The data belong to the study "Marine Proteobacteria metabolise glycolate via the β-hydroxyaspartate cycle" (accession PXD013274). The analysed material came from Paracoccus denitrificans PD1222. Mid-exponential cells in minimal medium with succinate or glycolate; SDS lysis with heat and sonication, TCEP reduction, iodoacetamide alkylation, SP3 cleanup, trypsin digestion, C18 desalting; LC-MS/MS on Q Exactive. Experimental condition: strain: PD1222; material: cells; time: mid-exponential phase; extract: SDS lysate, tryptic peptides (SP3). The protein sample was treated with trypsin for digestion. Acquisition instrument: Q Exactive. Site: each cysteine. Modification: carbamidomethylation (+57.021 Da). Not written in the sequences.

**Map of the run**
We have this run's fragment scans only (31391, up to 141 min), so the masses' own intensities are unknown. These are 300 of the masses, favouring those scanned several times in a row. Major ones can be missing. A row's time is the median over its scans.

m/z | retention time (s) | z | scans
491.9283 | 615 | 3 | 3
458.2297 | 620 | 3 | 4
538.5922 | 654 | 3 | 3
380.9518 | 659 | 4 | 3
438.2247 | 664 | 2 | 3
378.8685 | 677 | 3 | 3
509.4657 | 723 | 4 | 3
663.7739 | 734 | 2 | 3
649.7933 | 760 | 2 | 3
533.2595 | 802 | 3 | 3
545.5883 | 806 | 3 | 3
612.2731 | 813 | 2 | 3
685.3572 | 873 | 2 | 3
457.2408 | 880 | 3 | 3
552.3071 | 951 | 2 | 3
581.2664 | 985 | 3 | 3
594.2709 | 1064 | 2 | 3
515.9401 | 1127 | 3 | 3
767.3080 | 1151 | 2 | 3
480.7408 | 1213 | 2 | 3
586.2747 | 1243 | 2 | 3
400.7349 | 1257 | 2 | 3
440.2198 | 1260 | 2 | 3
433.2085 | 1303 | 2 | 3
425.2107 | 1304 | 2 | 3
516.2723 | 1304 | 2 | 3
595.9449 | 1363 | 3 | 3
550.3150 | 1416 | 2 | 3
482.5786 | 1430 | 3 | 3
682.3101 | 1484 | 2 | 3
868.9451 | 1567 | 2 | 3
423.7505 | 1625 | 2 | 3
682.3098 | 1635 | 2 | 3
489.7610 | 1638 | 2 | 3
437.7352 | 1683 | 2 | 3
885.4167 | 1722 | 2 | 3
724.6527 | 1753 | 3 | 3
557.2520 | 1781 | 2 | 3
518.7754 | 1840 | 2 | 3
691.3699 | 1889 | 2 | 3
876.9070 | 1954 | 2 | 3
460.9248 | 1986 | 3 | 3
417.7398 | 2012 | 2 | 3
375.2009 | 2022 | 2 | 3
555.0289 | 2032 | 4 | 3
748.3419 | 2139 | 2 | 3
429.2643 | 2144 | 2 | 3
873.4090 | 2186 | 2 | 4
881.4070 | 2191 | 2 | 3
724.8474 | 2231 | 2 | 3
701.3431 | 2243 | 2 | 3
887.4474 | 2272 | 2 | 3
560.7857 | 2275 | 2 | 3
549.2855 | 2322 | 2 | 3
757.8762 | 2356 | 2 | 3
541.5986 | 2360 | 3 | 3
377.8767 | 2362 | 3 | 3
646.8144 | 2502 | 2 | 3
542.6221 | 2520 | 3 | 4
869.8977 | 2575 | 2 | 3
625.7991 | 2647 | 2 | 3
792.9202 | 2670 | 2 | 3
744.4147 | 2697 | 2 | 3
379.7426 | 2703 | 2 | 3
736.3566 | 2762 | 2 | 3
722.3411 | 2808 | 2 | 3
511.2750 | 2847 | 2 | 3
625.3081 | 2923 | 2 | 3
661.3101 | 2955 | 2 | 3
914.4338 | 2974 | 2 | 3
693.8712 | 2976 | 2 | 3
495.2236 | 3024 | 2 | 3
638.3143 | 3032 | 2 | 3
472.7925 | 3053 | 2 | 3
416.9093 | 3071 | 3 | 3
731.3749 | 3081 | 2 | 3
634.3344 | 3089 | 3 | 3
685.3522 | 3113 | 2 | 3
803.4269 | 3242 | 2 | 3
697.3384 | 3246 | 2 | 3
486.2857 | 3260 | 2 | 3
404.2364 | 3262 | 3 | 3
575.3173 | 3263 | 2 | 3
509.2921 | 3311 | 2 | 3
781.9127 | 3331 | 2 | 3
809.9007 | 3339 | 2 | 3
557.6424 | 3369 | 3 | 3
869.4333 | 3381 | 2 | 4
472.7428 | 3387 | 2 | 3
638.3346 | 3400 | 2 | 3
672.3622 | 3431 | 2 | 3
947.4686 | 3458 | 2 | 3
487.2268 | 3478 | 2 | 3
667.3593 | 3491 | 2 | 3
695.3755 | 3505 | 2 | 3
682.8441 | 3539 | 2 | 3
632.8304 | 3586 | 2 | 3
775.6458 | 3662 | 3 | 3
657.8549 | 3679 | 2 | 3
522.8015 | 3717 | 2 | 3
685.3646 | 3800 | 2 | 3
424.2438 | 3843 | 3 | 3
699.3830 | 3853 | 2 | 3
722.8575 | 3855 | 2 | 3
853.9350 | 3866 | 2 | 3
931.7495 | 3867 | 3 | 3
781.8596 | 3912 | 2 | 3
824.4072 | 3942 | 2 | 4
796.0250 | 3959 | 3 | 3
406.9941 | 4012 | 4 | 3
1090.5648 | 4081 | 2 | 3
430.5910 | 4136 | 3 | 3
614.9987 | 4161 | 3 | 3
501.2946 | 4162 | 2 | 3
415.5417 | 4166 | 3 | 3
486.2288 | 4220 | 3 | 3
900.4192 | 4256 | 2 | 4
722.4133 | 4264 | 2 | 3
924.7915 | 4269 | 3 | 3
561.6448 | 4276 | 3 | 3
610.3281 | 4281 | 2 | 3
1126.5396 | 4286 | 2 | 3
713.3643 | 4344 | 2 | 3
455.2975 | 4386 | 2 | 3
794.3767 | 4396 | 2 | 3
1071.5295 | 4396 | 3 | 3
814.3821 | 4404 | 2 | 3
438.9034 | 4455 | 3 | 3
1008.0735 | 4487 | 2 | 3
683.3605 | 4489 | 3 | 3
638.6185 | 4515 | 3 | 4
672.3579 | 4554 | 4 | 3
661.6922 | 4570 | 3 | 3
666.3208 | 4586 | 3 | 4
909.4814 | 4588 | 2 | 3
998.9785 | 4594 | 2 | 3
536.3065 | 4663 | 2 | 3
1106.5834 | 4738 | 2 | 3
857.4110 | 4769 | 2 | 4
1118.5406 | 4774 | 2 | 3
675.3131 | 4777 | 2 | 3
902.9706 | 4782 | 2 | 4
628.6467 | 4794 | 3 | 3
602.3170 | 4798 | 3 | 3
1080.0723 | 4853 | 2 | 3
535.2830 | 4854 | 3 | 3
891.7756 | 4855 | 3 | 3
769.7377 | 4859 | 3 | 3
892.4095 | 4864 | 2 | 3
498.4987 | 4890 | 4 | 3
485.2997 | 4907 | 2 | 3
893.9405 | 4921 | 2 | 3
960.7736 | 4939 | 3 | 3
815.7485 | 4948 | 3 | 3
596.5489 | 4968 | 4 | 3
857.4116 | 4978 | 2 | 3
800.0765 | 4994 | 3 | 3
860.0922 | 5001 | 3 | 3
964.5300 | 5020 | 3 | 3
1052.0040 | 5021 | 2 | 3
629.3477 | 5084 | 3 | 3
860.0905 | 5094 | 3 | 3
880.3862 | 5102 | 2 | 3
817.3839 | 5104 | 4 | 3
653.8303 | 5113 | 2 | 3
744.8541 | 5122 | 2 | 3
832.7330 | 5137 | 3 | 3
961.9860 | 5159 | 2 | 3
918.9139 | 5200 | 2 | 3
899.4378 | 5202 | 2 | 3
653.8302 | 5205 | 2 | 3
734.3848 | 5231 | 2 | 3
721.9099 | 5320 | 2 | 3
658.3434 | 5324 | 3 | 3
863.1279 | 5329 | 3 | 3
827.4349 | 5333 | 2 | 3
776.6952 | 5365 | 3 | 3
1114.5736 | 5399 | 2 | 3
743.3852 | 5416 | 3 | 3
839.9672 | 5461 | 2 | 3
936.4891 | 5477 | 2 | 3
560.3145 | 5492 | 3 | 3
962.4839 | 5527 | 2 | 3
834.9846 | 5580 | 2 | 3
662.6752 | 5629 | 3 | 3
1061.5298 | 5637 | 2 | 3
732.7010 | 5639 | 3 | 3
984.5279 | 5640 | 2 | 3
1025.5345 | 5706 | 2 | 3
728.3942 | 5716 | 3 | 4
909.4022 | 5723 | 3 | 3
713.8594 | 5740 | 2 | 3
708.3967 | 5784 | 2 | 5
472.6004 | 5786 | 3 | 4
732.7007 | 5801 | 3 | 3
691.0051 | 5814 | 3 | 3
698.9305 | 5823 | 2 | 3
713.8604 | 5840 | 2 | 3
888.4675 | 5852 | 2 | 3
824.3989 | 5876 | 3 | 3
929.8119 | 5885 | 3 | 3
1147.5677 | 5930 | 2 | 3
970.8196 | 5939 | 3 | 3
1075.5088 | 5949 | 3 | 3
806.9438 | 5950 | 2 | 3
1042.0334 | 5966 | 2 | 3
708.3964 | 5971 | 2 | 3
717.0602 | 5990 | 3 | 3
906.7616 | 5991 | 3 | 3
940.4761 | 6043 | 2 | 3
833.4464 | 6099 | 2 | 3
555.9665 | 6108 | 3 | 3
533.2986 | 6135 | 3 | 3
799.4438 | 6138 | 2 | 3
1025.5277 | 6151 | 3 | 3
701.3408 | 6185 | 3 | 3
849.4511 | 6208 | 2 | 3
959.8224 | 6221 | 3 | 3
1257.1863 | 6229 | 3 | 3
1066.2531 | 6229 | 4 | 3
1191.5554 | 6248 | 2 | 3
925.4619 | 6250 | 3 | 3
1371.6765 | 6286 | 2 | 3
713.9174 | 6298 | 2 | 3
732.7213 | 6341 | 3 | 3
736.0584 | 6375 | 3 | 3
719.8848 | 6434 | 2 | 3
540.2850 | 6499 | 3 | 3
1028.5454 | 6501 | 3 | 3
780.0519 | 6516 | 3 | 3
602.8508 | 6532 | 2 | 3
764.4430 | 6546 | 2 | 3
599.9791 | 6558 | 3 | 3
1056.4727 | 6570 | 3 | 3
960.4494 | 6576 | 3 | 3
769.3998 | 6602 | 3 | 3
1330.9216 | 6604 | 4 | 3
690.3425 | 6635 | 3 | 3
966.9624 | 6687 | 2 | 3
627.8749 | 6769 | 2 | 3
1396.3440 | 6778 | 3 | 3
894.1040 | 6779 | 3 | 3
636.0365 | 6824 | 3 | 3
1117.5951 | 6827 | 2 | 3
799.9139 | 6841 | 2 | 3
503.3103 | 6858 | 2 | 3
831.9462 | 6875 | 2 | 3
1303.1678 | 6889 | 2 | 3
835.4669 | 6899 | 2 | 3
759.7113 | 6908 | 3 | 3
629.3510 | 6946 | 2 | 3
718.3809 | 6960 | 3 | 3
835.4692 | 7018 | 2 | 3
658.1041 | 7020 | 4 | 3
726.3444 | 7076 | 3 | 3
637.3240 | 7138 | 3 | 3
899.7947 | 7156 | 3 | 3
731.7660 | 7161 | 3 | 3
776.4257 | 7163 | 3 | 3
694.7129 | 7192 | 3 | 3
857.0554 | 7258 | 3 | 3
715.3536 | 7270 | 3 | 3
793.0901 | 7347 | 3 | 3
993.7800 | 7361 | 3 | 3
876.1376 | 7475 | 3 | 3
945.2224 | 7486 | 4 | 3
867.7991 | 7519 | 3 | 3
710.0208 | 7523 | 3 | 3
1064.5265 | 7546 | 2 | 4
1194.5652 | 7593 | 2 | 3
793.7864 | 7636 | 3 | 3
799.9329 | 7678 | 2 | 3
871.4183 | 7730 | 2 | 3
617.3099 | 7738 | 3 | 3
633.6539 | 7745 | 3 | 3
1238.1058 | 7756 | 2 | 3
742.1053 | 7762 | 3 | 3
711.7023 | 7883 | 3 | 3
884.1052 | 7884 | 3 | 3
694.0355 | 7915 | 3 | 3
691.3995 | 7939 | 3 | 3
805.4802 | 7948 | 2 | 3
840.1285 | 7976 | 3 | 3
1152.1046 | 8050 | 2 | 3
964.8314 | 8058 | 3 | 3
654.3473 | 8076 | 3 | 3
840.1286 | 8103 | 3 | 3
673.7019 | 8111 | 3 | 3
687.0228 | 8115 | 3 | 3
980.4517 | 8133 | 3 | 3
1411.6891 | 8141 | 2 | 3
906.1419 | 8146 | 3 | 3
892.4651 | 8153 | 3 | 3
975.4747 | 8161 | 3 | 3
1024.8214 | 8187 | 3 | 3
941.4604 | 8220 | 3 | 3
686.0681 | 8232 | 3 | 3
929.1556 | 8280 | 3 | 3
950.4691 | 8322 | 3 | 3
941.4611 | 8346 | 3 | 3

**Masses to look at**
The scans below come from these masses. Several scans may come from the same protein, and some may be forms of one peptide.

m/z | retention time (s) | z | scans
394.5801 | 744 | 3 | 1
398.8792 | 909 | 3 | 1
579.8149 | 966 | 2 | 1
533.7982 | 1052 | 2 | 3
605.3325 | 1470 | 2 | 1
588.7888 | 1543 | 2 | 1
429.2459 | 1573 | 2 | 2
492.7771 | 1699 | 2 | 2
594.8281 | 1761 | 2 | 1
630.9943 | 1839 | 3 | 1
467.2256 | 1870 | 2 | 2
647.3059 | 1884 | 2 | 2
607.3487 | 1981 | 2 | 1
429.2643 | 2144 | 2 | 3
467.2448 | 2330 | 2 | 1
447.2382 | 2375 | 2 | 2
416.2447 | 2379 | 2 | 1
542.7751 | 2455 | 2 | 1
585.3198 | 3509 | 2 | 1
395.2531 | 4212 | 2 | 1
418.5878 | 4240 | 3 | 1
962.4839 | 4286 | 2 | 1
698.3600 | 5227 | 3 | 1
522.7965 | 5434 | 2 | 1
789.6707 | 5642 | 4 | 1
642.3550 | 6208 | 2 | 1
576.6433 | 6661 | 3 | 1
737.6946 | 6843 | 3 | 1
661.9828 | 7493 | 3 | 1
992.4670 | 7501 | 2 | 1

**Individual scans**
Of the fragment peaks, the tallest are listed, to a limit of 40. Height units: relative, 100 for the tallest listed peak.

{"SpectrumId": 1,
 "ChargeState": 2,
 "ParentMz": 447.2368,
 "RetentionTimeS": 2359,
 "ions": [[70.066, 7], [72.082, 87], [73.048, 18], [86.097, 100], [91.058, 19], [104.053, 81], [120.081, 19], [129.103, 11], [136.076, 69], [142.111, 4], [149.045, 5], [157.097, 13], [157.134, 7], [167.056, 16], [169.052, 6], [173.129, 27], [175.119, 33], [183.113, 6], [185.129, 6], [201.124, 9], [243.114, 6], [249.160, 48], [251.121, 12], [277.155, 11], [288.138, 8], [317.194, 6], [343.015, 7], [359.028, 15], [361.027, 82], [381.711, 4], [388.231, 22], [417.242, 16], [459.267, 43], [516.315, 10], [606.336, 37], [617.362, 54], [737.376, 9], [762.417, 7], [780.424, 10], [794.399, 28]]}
Fragment matches: 72.082 is imm. V; 104.053 is imm. M; 120.081 is imm. F; 129.103 is a2; 157.097 is b2; 175.119 is y1; 288.138 is b3; 317.194 is y3; 388.231 is y4; 459.267 is y5; 606.336 is y6; 737.376 is y7; 794.399 is y8
Assignment: VGMFAAAAR
Certainty: 99%
Source protein: 5-bromo-4-chloroindolyl phosphate hydrolysis protein (Pden_0535, A1AZF3)

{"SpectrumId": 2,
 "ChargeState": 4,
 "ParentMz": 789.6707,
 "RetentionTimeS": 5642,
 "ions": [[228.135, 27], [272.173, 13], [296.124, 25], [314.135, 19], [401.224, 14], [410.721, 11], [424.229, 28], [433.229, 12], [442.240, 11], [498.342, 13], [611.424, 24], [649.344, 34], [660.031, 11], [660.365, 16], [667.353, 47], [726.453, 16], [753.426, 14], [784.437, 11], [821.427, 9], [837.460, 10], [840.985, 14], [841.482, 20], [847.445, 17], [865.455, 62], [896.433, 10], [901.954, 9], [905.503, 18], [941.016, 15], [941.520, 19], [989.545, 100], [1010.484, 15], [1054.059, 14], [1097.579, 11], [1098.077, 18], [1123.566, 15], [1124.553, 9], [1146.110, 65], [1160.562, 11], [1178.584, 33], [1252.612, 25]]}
Fragment matches: 272.173 is y2; 296.124 is PSE-18 internal; 314.135 is PSE internal; 424.229 is b4-18; 433.229 is b8^2; 442.240 is b4; 498.342 is y4; 611.424 is y5; 649.344 is b6-18; 660.031 is y17^3; 660.365 is y17^3 M+1; 667.353 is b6; 726.453 is y6; 784.437 is y13^2; 837.460 is a8; 840.985 is y14^2; 841.482 is y7; 847.445 is b8-18; 865.455 is b8; 905.503 is y15^2; 941.016 is y16^2; 941.520 is y16^2 M+1; 989.545 is y17^2; 1054.059 is y18^2; 1097.579 is y19^2; 1098.077 is y19^2 M+1; 1146.110 is y20^2; 1160.562 is b11-18; 1178.584 is b11
Assignment: EGVRPQPTPSEPAELQRPMTLDDLLIPR
Certainty: 99%
Source protein: 5-bromo-4-chloroindolyl phosphate hydrolysis protein (Pden_0535, A1AZF3)

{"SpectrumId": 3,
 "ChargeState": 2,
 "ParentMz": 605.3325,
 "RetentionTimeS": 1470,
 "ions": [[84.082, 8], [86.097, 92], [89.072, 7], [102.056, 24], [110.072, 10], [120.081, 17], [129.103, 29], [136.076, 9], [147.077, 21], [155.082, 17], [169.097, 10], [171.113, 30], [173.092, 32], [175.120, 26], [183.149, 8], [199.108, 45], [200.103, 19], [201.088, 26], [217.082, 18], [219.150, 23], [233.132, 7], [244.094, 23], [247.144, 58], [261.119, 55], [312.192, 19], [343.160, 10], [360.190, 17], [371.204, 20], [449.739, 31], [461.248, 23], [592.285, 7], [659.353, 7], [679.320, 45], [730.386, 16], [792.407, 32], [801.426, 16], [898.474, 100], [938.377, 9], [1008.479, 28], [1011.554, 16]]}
Fragment matches: 86.097 is imm. L/I; 171.113 is a2; 175.120 is y1; 199.108 is b2; 312.192 is b3; 449.739 is y9^2; 659.353 is y6; 730.386 is y7; 801.426 is y8; 898.474 is y9; 1011.554 is y10
Assignment: TPLPAASQPATR
Certainty: 99%
Source protein: Aminotransferase (Pden_4964, A1BBY0)
Further peaks fit a co-eluting peptide: AESELSMAQSR/2 at m/z 604.78, with 201.088 is b2; 461.248 is y4; 592.285 is y5; 679.320 is y6; 792.407 is y7; 1008.479 is y9

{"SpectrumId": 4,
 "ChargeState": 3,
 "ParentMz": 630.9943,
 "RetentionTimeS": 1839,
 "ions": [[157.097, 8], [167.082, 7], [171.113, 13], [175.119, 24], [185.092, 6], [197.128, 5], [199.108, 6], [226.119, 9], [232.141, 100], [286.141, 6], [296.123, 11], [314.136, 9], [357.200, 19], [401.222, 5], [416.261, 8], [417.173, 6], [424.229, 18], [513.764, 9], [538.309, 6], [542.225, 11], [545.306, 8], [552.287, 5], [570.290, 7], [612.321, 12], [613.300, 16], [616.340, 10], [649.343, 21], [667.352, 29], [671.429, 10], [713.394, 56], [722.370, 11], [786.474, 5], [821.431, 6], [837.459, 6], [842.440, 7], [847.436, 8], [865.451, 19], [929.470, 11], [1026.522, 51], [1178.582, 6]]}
Relative to scan 2, the neutral mass is about 1264.69 Da lighter. Recurring here: scan 2's b6, b8 and b11. Shifted by that mass, divided by the ion's charge: that scan's y17^2 to 357.200 (y6^2 here), y20^2 to 513.764 (y9^2 here).
Fragment matches: 157.097 is GV internal; 167.082 is PS-18 internal; 171.113 is PT-28 internal; 175.119 is y1; 185.092 is PS internal; 199.108 is PT internal; 226.119 is PQ internal; 286.141 is b3; 296.123 is PSE-18 internal; 314.136 is PSE internal; 357.200 is y6^2; 416.261 is y3; 424.229 is b4-18; 513.764 is y9^2; 545.306 is y4; 616.340 is y5; 649.343 is b6-18; 667.352 is b6; 713.394 is y6; 837.459 is a8; 842.440 is y7; 847.436 is b8-18; 865.451 is b8; 929.470 is y8; 1026.522 is y9; 1178.582 is b11
Assignment: EGVRPQPTPSEPAELQR
Certainty: 99%
Source protein: 5-bromo-4-chloroindolyl phosphate hydrolysis protein (Pden_0535, A1AZF3)

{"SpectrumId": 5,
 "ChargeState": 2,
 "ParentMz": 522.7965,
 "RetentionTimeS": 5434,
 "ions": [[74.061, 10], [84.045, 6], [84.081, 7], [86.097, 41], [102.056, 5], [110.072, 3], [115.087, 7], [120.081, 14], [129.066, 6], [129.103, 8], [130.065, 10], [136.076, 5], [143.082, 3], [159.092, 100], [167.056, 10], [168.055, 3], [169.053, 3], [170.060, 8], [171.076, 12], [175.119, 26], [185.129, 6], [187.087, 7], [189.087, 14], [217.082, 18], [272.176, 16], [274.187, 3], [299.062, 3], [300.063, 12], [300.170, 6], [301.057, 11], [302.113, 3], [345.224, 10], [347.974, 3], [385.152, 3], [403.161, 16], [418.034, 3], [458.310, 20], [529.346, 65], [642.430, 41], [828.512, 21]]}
Fragment matches: 74.061 is a1; 86.097 is imm. L/I; 159.092 is imm. W; 175.119 is y1; 185.129 is LA internal; 189.087 is a2; 217.082 is b2; 272.176 is WL-28 internal; 274.187 is y2; 300.170 is WL internal; 302.113 is DW internal; 345.224 is y3; 385.152 is b3-18; 403.161 is b3; 458.310 is y4; 529.346 is y5; 642.430 is y6; 828.512 is y7
Assignment: TDWLALAVR
Certainty: 99%
Source protein: Glycosyltransferase family 29 (Sialyltransferase) (Pden_2774, A1B5R4)

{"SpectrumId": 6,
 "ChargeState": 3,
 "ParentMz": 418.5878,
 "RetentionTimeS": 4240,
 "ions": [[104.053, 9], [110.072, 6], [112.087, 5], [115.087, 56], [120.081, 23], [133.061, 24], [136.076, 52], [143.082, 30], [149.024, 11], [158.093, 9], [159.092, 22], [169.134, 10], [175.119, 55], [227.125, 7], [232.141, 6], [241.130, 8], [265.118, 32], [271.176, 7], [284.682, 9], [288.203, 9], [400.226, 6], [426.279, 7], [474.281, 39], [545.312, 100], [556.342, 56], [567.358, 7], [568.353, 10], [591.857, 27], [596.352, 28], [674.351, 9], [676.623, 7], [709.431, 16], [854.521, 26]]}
Fragment matches: 112.087 is imm. R-17; 115.087 is a2; 143.082 is b2; 158.093 is y1-17; 159.092 is imm. W; 175.119 is y1; 271.176 is y2-17; 288.203 is y2; 400.226 is b4; 474.281 is y3; 545.312 is y4; 556.342 is y9^2; 568.353 is a6; 591.857 is y10^2; 596.352 is b6; 709.431 is b7; 854.521 is y7
Assignment: AATRPVLAWLR
Certainty: 99%
Source protein: Transcriptional regulator, AraC family with amidase-like domain (Pden_3933, A1B905)

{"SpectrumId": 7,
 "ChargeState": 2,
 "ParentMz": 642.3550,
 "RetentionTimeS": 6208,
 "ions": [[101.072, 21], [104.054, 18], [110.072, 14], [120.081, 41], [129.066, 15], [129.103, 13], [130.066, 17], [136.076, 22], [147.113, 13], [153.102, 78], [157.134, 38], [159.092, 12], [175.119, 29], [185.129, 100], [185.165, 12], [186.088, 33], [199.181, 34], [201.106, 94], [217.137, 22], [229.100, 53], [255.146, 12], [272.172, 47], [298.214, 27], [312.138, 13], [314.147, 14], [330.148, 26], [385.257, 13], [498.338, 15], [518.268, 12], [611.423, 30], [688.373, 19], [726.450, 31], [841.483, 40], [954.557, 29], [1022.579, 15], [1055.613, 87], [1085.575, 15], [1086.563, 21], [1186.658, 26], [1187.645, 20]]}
Relative to scan 2, the neutral mass is about 1871.96 Da lighter. Shared peaks include that scan's y2, y4, y5, y6 and y7.
Fragment matches: 104.054 is imm. M; 175.119 is y1; 201.106 is a2; 229.100 is b2; 255.146 is y2-17; 272.172 is y2; 312.138 is b3-18; 330.148 is b3; 385.257 is y3; 498.338 is y4; 611.423 is y5; 726.450 is y6; 841.483 is y7; 954.557 is y8; 1055.613 is y9; 1186.658 is y10
Assignment: PMTLDDLLIPR
Certainty: 99%
Source protein: 5-bromo-4-chloroindolyl phosphate hydrolysis protein (Pden_0535, A1AZF3)

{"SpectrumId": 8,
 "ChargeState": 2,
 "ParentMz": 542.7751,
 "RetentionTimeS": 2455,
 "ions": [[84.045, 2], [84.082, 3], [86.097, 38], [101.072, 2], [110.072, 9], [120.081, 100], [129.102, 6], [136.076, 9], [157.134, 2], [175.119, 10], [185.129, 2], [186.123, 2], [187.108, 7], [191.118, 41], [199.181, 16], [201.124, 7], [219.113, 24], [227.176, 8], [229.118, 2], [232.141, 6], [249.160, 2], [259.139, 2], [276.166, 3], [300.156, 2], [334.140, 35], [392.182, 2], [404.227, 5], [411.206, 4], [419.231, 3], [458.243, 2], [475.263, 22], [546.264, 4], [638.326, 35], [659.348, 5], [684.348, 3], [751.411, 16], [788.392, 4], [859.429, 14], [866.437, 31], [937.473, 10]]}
Fragment matches: 84.045 is imm. Q-17; 86.097 is imm. L/I; 101.072 is imm. Q; 120.081 is imm. F; 136.076 is imm. Y; 175.119 is y1; 191.118 is a2; 201.124 is DL-28 internal; 219.113 is b2; 229.118 is DL internal; 259.139 is y2-17; 276.166 is y2; 300.156 is ADL internal; 334.140 is b3; 392.182 is DLY internal; 404.227 is y3; 475.263 is y4; 638.326 is y5; 751.411 is y6; 866.437 is y7; 937.473 is y8
Assignment: FADLYAQTR
Certainty: 99%
Source protein: 5-bromo-4-chloroindolyl phosphate hydrolysis protein (Pden_0535, A1AZF3)
Further peaks fit a co-eluting peptide: ILAELQADGR/2 at m/z 543.30, with 227.176 is b2; 232.141 is y2; 546.264 is y5; 659.348 is y6; 788.392 is y7; 859.429 is y8

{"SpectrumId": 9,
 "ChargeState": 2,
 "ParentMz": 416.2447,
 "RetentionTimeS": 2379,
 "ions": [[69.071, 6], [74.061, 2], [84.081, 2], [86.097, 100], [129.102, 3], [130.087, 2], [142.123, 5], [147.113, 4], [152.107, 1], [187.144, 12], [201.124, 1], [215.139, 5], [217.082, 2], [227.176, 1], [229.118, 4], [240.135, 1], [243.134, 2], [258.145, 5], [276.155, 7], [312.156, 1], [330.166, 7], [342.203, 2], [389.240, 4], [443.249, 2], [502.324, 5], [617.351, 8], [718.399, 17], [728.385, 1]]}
Fragment matches: 74.061 is imm. T; 84.081 is imm. K-17; 86.097 is imm. L/I; 129.102 is y1-18; 130.087 is y1-17; 147.113 is y1; 187.144 is a2; 201.124 is DL-28 internal; 215.139 is b2; 217.082 is TD internal; 227.176 is LL internal; 229.118 is DL internal; 243.134 is LE internal; 258.145 is y2-18; 276.155 is y2; 312.156 is b3-18; 330.166 is b3; 342.203 is DLL internal; 389.240 is y3; 443.249 is b4; 502.324 is y4; 617.351 is y5; 718.399 is y6
Assignment: ITDLLEK
Certainty: 99%
Source protein: Large ribosomal subunit protein bL21 (rplU, A1B9H5)

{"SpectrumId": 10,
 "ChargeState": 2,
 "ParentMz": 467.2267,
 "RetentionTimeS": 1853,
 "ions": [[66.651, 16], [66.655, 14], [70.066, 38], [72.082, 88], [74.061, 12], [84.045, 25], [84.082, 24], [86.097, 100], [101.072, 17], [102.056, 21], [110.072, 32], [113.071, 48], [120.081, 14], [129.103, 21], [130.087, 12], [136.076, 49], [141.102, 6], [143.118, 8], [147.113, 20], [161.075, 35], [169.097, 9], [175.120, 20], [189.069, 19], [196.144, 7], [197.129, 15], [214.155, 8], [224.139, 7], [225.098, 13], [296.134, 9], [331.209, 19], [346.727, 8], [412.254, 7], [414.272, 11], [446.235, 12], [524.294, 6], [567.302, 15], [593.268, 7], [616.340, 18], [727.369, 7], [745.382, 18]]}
Fragment matches: 72.082 is imm. V; 84.045 is imm. E-18; 86.097 is imm. L/I; 102.056 is imm. E; 161.075 is a2; 175.120 is y1; 189.069 is b2; 331.209 is y3; 446.235 is y4; 616.340 is y6; 727.369 is y7-18; 745.382 is y7
Assignment: GMEGIDGVR
Certainty: 99%
Source protein: 5-bromo-4-chloroindolyl phosphate hydrolysis protein (Pden_0535, A1AZF3)

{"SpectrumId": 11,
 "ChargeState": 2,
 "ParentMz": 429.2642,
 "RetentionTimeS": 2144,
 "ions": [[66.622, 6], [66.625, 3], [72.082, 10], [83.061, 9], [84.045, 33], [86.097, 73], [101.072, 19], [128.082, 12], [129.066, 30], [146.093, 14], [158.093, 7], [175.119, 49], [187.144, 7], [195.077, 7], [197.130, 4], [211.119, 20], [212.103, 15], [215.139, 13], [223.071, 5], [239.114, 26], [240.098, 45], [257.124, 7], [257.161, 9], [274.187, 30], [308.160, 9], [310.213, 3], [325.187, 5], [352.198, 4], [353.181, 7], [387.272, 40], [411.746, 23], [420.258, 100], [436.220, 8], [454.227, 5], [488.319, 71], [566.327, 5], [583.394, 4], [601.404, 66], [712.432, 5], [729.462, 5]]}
Fragment matches: 72.082 is imm. V; 84.045 is imm. Q-17; 86.097 is imm. L/I; 101.072 is a1; 158.093 is y1-17; 175.119 is y1; 187.144 is LT-28 internal; 197.130 is LT-18 internal; 215.139 is LT internal; 239.114 is b2-18; 240.098 is b2-17; 257.124 is b2; 257.161 is y2-17; 274.187 is y2; 352.198 is b3-18; 353.181 is b3-17; 387.272 is y3; 420.258 is precursor-18^2; 454.227 is b4-17; 488.319 is y4; 566.327 is b5-18; 583.394 is y5-18; 601.404 is y5; 712.432 is y6-17; 729.462 is y6
Assignment: QQLTLVR
Certainty: 99%
Source protein: Large ribosomal subunit protein bL21 (rplU, A1B9H5)

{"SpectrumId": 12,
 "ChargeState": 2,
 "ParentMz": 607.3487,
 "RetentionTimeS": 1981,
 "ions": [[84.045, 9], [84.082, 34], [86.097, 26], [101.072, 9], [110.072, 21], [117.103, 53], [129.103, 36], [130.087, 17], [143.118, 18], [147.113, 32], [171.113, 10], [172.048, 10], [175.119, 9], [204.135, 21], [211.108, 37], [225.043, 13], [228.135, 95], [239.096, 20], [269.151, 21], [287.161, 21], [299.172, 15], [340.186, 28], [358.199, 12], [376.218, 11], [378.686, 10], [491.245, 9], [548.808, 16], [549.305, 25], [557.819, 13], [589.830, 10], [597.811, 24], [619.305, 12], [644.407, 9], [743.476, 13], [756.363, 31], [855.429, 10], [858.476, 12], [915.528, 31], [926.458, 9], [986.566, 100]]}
Fragment matches: 84.045 is imm. E-18; 84.082 is imm. K-17; 86.097 is imm. L/I; 101.072 is imm. Q; 129.103 is y1-18; 130.087 is y1-17; 147.113 is y1; 211.108 is b2-17; 228.135 is b2; 299.172 is b3; 358.199 is y3-17; 548.808 is y10-18^2; 549.305 is y10-17^2; 557.819 is y10^2; 644.407 is y5; 743.476 is y6; 915.528 is y8; 986.566 is y9
Assignment: VQAGDVLRVEK
Certainty: 99%
Source protein: Large ribosomal subunit protein bL21 (rplU, A1B9H5)

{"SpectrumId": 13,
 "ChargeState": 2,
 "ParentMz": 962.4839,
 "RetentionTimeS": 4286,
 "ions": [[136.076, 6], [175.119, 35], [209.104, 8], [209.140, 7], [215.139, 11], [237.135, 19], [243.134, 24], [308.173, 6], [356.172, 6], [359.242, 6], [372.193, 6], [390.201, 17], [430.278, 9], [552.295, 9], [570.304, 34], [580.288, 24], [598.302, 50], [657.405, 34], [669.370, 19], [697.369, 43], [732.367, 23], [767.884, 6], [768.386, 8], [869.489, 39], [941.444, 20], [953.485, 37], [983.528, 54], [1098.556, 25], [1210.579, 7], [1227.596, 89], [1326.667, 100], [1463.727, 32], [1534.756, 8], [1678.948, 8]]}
Fragment matches: 175.119 is y1; 209.104 is AH internal; 209.140 is HV-28 internal; 215.139 is a2; 237.135 is HV internal; 243.134 is b2; 308.173 is AHV internal; 356.172 is FAH internal; 359.242 is y3; 372.193 is b3-18; 390.201 is b3; 430.278 is y4; 570.304 is a5; 580.288 is b5-18; 598.302 is b5; 657.405 is y6; 669.370 is a6; 697.369 is b6; 732.367 is y13^2; 767.884 is y14^2; 768.386 is y14^2 M+1; 869.489 is y8; 941.444 is b8; 953.485 is precursor-18^2; 983.528 is y9; 1098.556 is y10; 1210.579 is y11-17; 1227.596 is y11; 1326.667 is y12; 1463.727 is y13; 1534.756 is y14
Assignment: ELFAHVEDNPDNIAALR
Certainty: 99%
Source protein: 5-bromo-4-chloroindolyl phosphate hydrolysis protein (Pden_0535, A1AZF3)

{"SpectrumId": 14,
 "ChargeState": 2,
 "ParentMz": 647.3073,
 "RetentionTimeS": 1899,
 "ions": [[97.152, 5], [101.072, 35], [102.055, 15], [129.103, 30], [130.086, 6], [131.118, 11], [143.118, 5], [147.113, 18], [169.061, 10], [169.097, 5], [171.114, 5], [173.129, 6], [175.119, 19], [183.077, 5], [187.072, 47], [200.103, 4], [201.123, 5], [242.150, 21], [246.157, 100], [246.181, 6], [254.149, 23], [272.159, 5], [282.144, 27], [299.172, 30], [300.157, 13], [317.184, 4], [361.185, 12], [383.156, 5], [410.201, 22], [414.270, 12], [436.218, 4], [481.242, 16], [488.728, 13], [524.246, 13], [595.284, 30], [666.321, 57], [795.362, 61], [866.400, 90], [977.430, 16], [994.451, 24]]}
Fragment matches: 101.072 is imm. Q; 102.055 is a1; 143.118 is GL-28 internal; 169.061 is b2-18; 171.114 is GL internal; 175.119 is y1; 187.072 is b2; 200.103 is QA internal; 242.150 is LQ internal; 246.157 is y2; 272.159 is a3; 282.144 is b3-18; 299.172 is GLQ internal; 300.157 is b3; 361.185 is y3; 410.201 is b4-18; 481.242 is b5-18; 488.728 is y9-18^2; 524.246 is y4; 595.284 is y5; 666.321 is y6; 795.362 is y7; 866.400 is y8; 977.430 is y9-17; 994.451 is y9
Assignment: EGLQAEAAYDAR
Certainty: 99%
Source protein: 5-bromo-4-chloroindolyl phosphate hydrolysis protein (Pden_0535, A1AZF3)

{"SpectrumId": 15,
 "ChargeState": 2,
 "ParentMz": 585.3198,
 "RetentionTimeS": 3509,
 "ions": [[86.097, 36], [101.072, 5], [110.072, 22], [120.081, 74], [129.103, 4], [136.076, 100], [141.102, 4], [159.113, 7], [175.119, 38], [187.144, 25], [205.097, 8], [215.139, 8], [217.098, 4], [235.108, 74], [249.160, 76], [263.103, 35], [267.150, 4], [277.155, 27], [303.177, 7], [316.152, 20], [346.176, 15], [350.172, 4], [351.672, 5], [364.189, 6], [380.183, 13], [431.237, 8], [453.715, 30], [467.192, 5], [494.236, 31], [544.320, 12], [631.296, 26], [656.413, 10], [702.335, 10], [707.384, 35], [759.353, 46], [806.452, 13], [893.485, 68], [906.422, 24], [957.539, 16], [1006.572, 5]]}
Fragment matches: 86.097 is imm. L/I; 101.072 is imm. Q; 136.076 is imm. Y; 175.119 is y1; 249.160 is a2; 277.155 is b2; 303.177 is y3; 346.176 is b3-18; 350.172 is SVY internal; 364.189 is b3; 431.237 is y4; 544.320 is y5; 707.384 is y6; 806.452 is y7; 893.485 is y8; 1006.572 is y9
Assignment: YLSVYLQGAR
Certainty: 99%
Source protein: 5-bromo-4-chloroindolyl phosphate hydrolysis protein (Pden_0535, A1AZF3)
Further peaks fit a co-eluting peptide: DFFGAHGFDR/2 at m/z 584.76, with 263.103 is b2; 467.192 is b4; 494.236 is y4; 631.296 is y5; 702.335 is y6; 759.353 is y7; 906.422 is y8

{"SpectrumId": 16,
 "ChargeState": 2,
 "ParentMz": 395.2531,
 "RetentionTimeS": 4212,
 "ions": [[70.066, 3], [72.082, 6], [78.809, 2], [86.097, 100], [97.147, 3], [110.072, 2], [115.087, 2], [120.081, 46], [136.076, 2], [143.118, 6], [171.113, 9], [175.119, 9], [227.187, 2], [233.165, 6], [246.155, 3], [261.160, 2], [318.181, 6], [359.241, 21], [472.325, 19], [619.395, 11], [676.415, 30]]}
Fragment matches: 86.097 is imm. L/I; 120.081 is imm. F; 143.118 is a2; 171.113 is b2; 175.119 is y1; 233.165 is FL-28 internal; 246.155 is y2; 261.160 is FL internal; 318.181 is b3; 359.241 is y3; 472.325 is y4; 619.395 is y5; 676.415 is y6
Assignment: LGFLIAR
Certainty: 99%
Source protein: Glycosyltransferase family 29 (Sialyltransferase) (Pden_2774, A1B5R4)

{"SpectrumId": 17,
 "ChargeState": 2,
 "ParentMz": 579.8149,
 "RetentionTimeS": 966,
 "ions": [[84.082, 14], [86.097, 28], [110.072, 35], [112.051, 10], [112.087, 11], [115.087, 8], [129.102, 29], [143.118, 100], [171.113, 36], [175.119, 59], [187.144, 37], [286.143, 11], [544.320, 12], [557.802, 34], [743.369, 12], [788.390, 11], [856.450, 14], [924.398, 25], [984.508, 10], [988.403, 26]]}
Fragment matches: 86.097 is imm. L/I; 112.087 is imm. R-17; 175.119 is y1; 187.144 is a2; 544.320 is y5; 743.369 is b7; 788.390 is y7; 856.450 is b8; 984.508 is b9
Assignment: TLRDEGALQR
Certainty: 99%
Source protein: Glycosyltransferase family 29 (Sialyltransferase) (Pden_2774, A1B5R4)

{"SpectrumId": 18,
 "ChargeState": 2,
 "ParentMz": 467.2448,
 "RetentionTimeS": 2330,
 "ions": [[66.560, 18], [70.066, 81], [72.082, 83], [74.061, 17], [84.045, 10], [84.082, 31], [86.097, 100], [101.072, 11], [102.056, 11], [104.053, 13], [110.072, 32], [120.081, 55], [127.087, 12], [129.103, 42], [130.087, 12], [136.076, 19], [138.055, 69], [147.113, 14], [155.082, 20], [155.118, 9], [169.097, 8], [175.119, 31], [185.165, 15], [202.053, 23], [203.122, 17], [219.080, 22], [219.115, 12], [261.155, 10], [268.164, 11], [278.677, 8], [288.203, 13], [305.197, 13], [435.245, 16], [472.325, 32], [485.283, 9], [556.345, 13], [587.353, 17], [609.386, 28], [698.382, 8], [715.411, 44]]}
Fragment matches: 84.045 is imm. Q-17; 86.097 is imm. L/I; 101.072 is imm. Q; 104.053 is imm. M; 155.082 is b2-64; 175.119 is y1; 219.080 is b2; 288.203 is y2; 435.245 is precursor-64^2; 472.325 is y4; 587.353 is y5; 698.382 is y6-17; 715.411 is y6
Assignment: AM[+15.9949]QDAILR
Certainty: 99%
Source protein: 5-bromo-4-chloroindolyl phosphate hydrolysis protein (Pden_0535, A1AZF3)

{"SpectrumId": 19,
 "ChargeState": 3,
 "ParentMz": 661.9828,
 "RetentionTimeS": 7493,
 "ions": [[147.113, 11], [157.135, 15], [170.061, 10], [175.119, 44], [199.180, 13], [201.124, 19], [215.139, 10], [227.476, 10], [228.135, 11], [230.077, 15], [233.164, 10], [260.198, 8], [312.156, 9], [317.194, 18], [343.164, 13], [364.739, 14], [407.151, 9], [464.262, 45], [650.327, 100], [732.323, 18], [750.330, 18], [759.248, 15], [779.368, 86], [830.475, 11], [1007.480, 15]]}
Fragment matches: 175.119 is y1; 215.139 is TL internal; 228.135 is LN internal; 230.077 is ND internal; 317.194 is y3; 343.164 is LND internal; 464.262 is y4; 650.327 is y6; 732.323 is b6-18; 750.330 is b6; 779.368 is y7; 1007.480 is y9
Assignment: QDYETLLNDLEGEFAAR
Certainty: 99%
Source protein: 5-bromo-4-chloroindolyl phosphate hydrolysis protein (Pden_0535, A1AZF3)

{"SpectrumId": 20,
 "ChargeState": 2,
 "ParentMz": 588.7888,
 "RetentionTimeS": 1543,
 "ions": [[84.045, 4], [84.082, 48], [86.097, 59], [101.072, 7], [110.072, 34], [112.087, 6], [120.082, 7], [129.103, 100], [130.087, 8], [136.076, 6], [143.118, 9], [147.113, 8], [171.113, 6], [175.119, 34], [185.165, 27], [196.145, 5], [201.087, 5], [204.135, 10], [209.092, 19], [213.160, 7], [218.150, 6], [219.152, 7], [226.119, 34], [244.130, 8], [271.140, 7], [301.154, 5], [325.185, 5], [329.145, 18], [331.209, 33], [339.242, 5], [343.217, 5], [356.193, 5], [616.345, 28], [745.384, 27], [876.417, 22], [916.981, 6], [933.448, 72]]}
Against scan 10, this peptide measures about 243.12 Da heavier. Shared peaks include scan 10's y1, y3, y6 and y7.
Fragment matches: 84.045 is imm. E-18; 84.082 is imm. K-17; 86.097 is imm. L/I; 112.087 is imm. R-17; 143.118 is GI-28 internal; 171.113 is GI internal; 175.119 is y1; 226.119 is b2-18; 244.130 is b2; 301.154 is b3; 331.209 is y3; 616.345 is y6; 745.384 is y7; 876.417 is y8; 933.448 is y9
Assignment: DKGMEGIDGVR
Certainty: 99%
Source protein: 5-bromo-4-chloroindolyl phosphate hydrolysis protein (Pden_0535, A1AZF3)

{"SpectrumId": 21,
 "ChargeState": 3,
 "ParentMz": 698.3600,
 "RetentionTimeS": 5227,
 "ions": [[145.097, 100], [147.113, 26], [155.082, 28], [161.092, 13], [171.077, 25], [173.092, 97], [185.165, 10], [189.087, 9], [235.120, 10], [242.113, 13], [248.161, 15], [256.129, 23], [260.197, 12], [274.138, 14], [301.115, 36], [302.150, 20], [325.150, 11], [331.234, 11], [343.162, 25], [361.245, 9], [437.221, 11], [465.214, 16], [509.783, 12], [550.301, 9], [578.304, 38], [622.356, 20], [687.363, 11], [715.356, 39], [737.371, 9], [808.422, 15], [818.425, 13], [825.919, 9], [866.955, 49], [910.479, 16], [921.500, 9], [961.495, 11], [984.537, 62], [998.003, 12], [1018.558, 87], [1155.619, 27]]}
Fragment matches: 145.097 is a2; 147.113 is y1; 155.082 is b2-18; 161.092 is TS-28 internal; 171.077 is TS-18 internal; 173.092 is b2; 189.087 is TS internal; 235.120 is HP internal; 242.113 is SPG internal; 256.129 is b3-18; 260.197 is y2; 274.138 is b3; 302.150 is PGF internal; 331.234 is y3; 343.162 is b4-18; 465.214 is PGFY internal; 509.783 is y9^2; 622.356 is y5; 715.356 is PGFYLH internal; 808.422 is y7; 818.425 is y14^2; 866.955 is y15^2; 910.479 is y16^2; 921.500 is y8; 1018.558 is y9; 1155.619 is y10
Assignment: TATSPGFYLHPLADYQALK
Certainty: 99%
Source protein: Glycosyltransferase family 29 (Sialyltransferase) (Pden_2774, A1B5R4)

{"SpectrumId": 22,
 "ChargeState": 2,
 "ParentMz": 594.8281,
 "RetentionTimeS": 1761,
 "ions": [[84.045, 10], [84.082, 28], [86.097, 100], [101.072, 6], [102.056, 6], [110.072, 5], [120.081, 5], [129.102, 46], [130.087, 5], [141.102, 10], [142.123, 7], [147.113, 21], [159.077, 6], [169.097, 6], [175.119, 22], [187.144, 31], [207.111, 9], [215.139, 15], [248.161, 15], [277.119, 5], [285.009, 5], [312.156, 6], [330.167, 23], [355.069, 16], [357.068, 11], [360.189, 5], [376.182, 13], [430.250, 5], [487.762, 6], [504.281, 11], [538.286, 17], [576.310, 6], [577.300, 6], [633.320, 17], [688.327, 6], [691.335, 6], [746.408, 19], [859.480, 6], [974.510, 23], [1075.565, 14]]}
Against scan 9, the neutral mass is about 357.17 Da heavier. Recurring here: scan 9's b2, b3 and y1. Moved by the same mass: that scan's y2 to 633.320 (y6 here), y3 to 746.408 (y7 here), y4 to 859.480 (y8 here), y5 to 974.510 (y9 here), y6 to 1075.565 (y10 here).
Fragment matches: 84.045 is imm. E-18; 84.082 is imm. K-17; 86.097 is imm. L/I; 102.056 is imm. E; 129.102 is y1-18; 130.087 is y1-17; 147.113 is y1; 187.144 is a2; 215.139 is b2; 312.156 is b3-18; 330.167 is b3; 376.182 is y4; 430.250 is y8^2; 487.762 is y9^2; 504.281 is y5; 538.286 is y10^2; 633.320 is y6; 746.408 is y7; 859.480 is y8; 974.510 is y9; 1075.565 is y10
Assignment: ITDLLEKGGDK
Certainty: 99%
Source protein: Large ribosomal subunit protein bL21 (rplU, A1B9H5)

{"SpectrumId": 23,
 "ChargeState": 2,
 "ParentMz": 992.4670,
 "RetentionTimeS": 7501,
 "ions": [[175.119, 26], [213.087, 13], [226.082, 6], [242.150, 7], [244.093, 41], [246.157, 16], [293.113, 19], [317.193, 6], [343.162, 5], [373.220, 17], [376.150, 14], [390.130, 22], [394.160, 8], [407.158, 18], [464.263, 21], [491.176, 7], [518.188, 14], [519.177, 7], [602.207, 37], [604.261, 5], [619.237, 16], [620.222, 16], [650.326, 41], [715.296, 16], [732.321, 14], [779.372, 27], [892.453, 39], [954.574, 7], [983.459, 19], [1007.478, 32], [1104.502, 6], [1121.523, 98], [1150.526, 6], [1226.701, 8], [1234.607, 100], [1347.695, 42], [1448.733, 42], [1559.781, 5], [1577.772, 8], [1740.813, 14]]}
The same neutral mass as scan 19, in a different charge state and at about the same time. The peaks in common include scan 19's y1, y3, y4, y6, y7 and y9.
Fragment matches: 175.119 is y1; 226.082 is b2-18; 244.093 is b2; 246.157 is y2; 293.113 is YE internal; 317.193 is y3; 343.162 is LND internal; 376.150 is YET-18 internal; 390.130 is b3-17; 394.160 is YET internal; 407.158 is b3; 464.263 is y4; 518.188 is b4-18; 519.177 is b4-17; 619.237 is b5-18; 620.222 is b5-17; 650.326 is y6; 732.321 is b6-18; 779.372 is y7; 892.453 is y8; 983.459 is precursor-18^2; 1007.478 is y9; 1104.502 is y10-17; 1121.523 is y10; 1234.607 is y11; 1347.695 is y12; 1448.733 is y13; 1559.781 is y14-18; 1577.772 is y14
Assignment: QDYETLLNDLEGEFAAR
Certainty: 99%
Source protein: 5-bromo-4-chloroindolyl phosphate hydrolysis protein (Pden_0535, A1AZF3)

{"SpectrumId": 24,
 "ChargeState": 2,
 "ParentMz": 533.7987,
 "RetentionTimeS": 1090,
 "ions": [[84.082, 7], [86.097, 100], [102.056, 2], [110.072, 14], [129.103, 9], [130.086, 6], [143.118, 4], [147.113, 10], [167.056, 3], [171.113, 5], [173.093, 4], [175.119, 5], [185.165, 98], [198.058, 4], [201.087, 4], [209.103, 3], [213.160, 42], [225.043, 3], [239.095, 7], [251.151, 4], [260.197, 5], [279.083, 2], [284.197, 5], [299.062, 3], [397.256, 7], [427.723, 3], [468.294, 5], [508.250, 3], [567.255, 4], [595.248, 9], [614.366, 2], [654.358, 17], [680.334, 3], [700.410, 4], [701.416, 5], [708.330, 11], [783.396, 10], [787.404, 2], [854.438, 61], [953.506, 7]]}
Fragment matches: 84.082 is imm. K-17; 86.097 is imm. L/I; 102.056 is imm. E; 110.072 is imm. H; 129.103 is y1-18; 130.086 is y1-17; 143.118 is VA-28 internal; 147.113 is y1; 171.113 is VA internal; 173.093 is AE-28 internal; 185.165 is a2; 201.087 is AE internal; 209.103 is AH internal; 213.160 is b2; 251.151 is HL internal; 260.197 is y2; 284.197 is b3; 397.256 is y3; 427.723 is y8^2; 468.294 is y4; 654.358 is y6; 783.396 is y7; 854.438 is y8; 953.506 is y9
Assignment: IVAEGEAHLK
Certainty: 99%
Source protein: 5-bromo-4-chloroindolyl phosphate hydrolysis protein (Pden_0535, A1AZF3)

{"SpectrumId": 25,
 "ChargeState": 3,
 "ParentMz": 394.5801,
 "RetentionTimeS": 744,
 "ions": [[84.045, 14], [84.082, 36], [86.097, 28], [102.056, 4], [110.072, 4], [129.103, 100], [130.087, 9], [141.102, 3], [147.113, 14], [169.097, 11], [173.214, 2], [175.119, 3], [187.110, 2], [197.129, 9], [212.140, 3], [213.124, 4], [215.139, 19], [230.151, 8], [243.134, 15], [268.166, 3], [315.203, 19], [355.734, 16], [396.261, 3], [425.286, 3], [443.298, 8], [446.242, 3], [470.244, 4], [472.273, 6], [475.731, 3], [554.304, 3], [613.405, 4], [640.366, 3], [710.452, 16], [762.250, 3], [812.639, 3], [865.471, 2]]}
Fragment matches: 84.045 is imm. E-18; 84.082 is imm. K-17; 86.097 is imm. L/I; 102.056 is imm. E; 129.103 is y1-18; 130.087 is y1-17; 147.113 is y1; 212.140 is b2-18; 213.124 is b2-17; 230.151 is b2; 268.166 is PAV internal; 315.203 is y3; 355.734 is y7^2; 396.261 is PAVK internal; 425.286 is y4-18; 443.298 is y4; 472.273 is b4; 613.405 is y6; 640.366 is b6; 710.452 is y7
Assignment: TKIEPAVKPAK
Certainty: 99%
Source protein: Large ribosomal subunit protein bL21 (rplU, A1B9H5)

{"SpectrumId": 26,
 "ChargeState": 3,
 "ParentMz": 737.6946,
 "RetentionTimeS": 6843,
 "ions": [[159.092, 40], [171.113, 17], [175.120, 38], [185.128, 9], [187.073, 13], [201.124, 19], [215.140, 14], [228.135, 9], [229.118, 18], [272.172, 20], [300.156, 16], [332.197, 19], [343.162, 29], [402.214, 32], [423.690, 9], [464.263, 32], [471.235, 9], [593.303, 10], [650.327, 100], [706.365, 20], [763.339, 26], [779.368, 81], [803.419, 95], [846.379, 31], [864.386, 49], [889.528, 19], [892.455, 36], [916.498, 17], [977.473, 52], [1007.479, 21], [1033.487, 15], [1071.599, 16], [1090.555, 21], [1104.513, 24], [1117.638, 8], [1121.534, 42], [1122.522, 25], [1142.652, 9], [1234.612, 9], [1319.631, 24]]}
Compared with scan 19, the neutral mass is about 227.14 Da heavier. Recurring here: that scan's y1, y4, y6, y7 and y9. Moved by the same mass: that scan's b6 to 977.473 (b8 here).
Fragment matches: 175.120 is y1; 187.073 is EG internal; 201.124 is DL-28 internal; 215.140 is TL internal; 228.135 is LN internal; 229.118 is DL internal; 300.156 is LEG internal; 343.162 is LND internal; 423.690 is b7-18^2; 464.263 is y4; 471.235 is b4; 593.303 is y5; 650.327 is y6; 763.339 is b6; 779.368 is y7; 846.379 is b7-18; 864.386 is b7; 892.455 is y8; 977.473 is b8; 1007.479 is y9; 1090.555 is b9; 1121.534 is y10; 1234.612 is y11; 1319.631 is b11
Assignment: ARQDYETLLNDLEGEFAAR
Certainty: 99%
Source protein: 5-bromo-4-chloroindolyl phosphate hydrolysis protein (Pden_0535, A1AZF3)

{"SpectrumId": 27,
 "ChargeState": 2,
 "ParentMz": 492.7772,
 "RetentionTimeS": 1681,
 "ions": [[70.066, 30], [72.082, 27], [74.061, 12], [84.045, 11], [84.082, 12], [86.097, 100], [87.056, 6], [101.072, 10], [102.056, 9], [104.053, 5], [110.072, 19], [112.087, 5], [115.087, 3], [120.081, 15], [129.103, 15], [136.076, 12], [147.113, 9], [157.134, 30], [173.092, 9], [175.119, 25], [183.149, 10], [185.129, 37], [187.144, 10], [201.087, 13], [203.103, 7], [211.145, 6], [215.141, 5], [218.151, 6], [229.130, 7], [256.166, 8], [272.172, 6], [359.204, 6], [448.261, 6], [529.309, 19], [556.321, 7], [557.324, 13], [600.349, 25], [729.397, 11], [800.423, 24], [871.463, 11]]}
Fragment matches: 70.066 is imm. P; 84.045 is imm. E-18; 86.097 is imm. L/I; 102.056 is imm. E; 112.087 is imm. R-17; 157.134 is a2; 173.092 is AE-28 internal; 175.119 is y1; 185.129 is b2; 201.087 is AE internal; 256.166 is b3; 272.172 is y2; 359.204 is y3; 529.309 is y5; 600.349 is y6; 800.423 is y8; 871.463 is y9
Assignment: LAAEAGLSPR
Certainty: 99%
Source protein: Transcriptional regulator, AraC family with amidase-like domain (Pden_3933, A1B905)

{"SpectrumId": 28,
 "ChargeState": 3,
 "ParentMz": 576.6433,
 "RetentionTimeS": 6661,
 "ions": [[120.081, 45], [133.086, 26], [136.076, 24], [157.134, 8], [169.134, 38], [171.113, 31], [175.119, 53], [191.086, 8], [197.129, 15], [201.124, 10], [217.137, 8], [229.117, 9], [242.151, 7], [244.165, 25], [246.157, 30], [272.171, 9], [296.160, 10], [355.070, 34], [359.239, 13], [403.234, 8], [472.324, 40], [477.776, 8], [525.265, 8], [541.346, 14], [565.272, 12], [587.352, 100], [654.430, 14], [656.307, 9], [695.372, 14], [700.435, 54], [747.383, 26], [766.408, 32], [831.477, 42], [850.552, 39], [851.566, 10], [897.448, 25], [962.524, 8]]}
Fragment matches: 171.113 is b2; 175.119 is y1; 201.124 is ID-28 internal; 229.117 is ID internal; 242.151 is b3; 246.157 is y2; 296.160 is PPT internal; 359.239 is y3; 472.324 is y4; 525.265 is PPTTGA internal; 587.352 is y5; 695.372 is b8; 700.435 is y6; 766.408 is b9; 831.477 is y7; 897.448 is b10; 962.524 is y8
Assignment: LGAPPTTGAMMIDLIAR
Certainty: 99%
Source protein: Glycosyltransferase family 29 (Sialyltransferase) (Pden_2774, A1B5R4)
Further peaks fit a co-eluting peptide: HALDQLSIPVLGVLPR/3 at m/z 576.68, with 272.171 is y2; 541.346 is y5; 565.272 is b5; 654.430 is y6; 850.552 is y8

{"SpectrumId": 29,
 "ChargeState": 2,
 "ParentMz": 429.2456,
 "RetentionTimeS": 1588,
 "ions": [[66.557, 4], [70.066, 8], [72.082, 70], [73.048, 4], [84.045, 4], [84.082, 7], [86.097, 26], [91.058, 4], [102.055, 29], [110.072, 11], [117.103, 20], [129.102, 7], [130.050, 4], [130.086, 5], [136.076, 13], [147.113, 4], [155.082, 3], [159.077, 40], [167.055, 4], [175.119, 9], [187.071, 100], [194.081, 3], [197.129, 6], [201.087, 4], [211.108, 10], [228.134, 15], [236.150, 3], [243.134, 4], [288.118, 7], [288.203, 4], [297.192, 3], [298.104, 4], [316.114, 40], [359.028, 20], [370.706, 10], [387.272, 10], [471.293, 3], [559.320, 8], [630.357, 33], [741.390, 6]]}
Compared with scan 12, this peptide measures about 356.21 Da lighter. Recurring here: scan 12's b2. Shifted by that mass: that scan's y5 to 288.203 (y2 here), y6 to 387.272 (y3 here), y8 to 559.320 (y5 here), y9 to 630.357 (y6 here).
Fragment matches: 72.082 is imm. V; 84.045 is imm. Q-17; 86.097 is imm. L/I; 175.119 is y1; 211.108 is b2-17; 228.134 is b2; 288.203 is y2; 370.706 is y7-18^2; 387.272 is y3; 559.320 is y5; 630.357 is y6; 741.390 is y7-17
Assignment: VQAGDVLR
Certainty: 99%
Source protein: Large ribosomal subunit protein bL21 (rplU, A1B9H5)

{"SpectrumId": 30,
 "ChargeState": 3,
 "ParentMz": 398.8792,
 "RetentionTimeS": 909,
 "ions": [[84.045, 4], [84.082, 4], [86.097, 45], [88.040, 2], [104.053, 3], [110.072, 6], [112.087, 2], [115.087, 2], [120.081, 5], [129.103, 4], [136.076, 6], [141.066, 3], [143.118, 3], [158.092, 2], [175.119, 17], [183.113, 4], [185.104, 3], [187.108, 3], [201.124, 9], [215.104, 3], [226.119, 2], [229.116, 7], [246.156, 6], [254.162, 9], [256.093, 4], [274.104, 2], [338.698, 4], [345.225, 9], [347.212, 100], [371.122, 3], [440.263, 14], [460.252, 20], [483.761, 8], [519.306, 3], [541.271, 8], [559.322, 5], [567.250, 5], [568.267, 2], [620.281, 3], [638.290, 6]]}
Fragment matches: 86.097 is imm. L/I; 88.040 is imm. D; 112.087 is imm. R-17; 158.092 is y1-17; 175.119 is y1; 201.124 is a2; 229.116 is b2; 246.156 is y2; 254.162 is PR internal; 256.093 is DGT-18 internal; 274.104 is DGT internal; 338.698 is y6-17^2; 347.212 is y6^2; 440.263 is y4; 483.761 is y9^2; 519.306 is PRPPA internal; 541.271 is y10^2
Assignment: LDGTDPRPPAR
Certainty: 99%
Source protein: 5-bromo-4-chloroindolyl phosphate hydrolysis protein (Pden_0535, A1AZF3)

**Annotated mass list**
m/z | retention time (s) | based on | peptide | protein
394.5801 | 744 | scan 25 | TKIEPAVKPAK | rplU
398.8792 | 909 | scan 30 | LDGTDPRPPAR | 5-bromo-4-chloroindolyl phosphate hydrolysis protein (A1AZF3)
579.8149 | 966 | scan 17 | TLRDEGALQR | Glycosyltransferase family 29 (Sialyltransferase) (A1B5R4)
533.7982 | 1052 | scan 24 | IVAEGEAHLK | 5-bromo-4-chloroindolyl phosphate hydrolysis protein (A1AZF3)
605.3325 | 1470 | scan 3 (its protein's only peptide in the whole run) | TPLPAASQPATR | Aminotransferase (A1BBY0) (rests on one peptide)
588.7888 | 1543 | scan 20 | DKGMEGIDGVR | 5-bromo-4-chloroindolyl phosphate hydrolysis protein (A1AZF3)
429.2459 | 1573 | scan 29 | VQAGDVLR | rplU
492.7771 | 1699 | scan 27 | LAAEAGLSPR | Transcriptional regulator, AraC family with amidase-like domain (A1B905)
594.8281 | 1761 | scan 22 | ITDLLEKGGDK | rplU
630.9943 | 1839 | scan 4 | EGVRPQPTPSEPAELQR | 5-bromo-4-chloroindolyl phosphate hydrolysis protein (A1AZF3)
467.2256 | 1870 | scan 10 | GMEGIDGVR | 5-bromo-4-chloroindolyl phosphate hydrolysis protein (A1AZF3)
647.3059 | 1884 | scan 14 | EGLQAEAAYDAR | 5-bromo-4-chloroindolyl phosphate hydrolysis protein (A1AZF3)
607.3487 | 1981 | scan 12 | VQAGDVLRVEK | rplU
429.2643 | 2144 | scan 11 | QQLTLVR | rplU
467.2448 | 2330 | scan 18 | AM[+15.9949]QDAILR | 5-bromo-4-chloroindolyl phosphate hydrolysis protein (A1AZF3)
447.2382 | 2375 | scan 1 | VGMFAAAAR | 5-bromo-4-chloroindolyl phosphate hydrolysis protein (A1AZF3)
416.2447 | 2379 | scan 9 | ITDLLEK | rplU
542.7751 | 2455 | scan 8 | FADLYAQTR | 5-bromo-4-chloroindolyl phosphate hydrolysis protein (A1AZF3)
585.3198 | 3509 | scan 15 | YLSVYLQGAR | 5-bromo-4-chloroindolyl phosphate hydrolysis protein (A1AZF3)
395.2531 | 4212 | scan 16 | LGFLIAR | Glycosyltransferase family 29 (Sialyltransferase) (A1B5R4)
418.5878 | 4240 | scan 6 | AATRPVLAWLR | Transcriptional regulator, AraC family with amidase-like domain (A1B905)
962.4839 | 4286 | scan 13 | ELFAHVEDNPDNIAALR | 5-bromo-4-chloroindolyl phosphate hydrolysis protein (A1AZF3)
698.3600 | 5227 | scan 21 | TATSPGFYLHPLADYQALK | Glycosyltransferase family 29 (Sialyltransferase) (A1B5R4)
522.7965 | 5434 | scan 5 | TDWLALAVR | Glycosyltransferase family 29 (Sialyltransferase) (A1B5R4)
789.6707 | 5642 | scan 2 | EGVRPQPTPSEPAELQRPMTLDDLLIPR | 5-bromo-4-chloroindolyl phosphate hydrolysis protein (A1AZF3)
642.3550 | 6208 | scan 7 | PMTLDDLLIPR | 5-bromo-4-chloroindolyl phosphate hydrolysis protein (A1AZF3)
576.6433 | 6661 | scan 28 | LGAPPTTGAMMIDLIAR | Glycosyltransferase family 29 (Sialyltransferase) (A1B5R4)
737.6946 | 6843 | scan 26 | ARQDYETLLNDLEGEFAAR | 5-bromo-4-chloroindolyl phosphate hydrolysis protein (A1AZF3)
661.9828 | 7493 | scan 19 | QDYETLLNDLEGEFAAR | 5-bromo-4-chloroindolyl phosphate hydrolysis protein (A1AZF3)
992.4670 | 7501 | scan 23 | QDYETLLNDLEGEFAAR | 5-bromo-4-chloroindolyl phosphate hydrolysis protein (A1AZF3)

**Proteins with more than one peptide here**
- Scans 1, 2, 4, 7, 8, 10, 13, 14, 15, 18, 19, 20, 23, 24, 26 and 30: 15 peptides of 5-bromo-4-chloroindolyl phosphate hydrolysis protein (Pden_0535, A1AZF3). These scans cover residues 15-25, 80-91, 148-158, 165-182, 192-217, 219-228, 234-242, 246-264 and 290-317 of its 324 residues.
- Scans 5, 16, 17, 21 and 28: 5 peptides of Glycosyltransferase family 29 (Sialyltransferase) (Pden_2774, A1B5R4). These scans cover residues 4-20, 79-87, 115-133 and 136-152 of its 204 residues.
- Scans 6 and 27: 2 peptides of Transcriptional regulator, AraC family with amidase-like domain (Pden_3933, A1B905). These scans cover residues 104-114 and 254-263 of its 337 residues.
- Scans 9, 11, 12, 22, 25 and 29: 6 peptides of Large ribosomal subunit protein bL21 (rplU, A1B9H5). These scans cover residues 14-24, 88-105 and 116-126 of its 140 residues.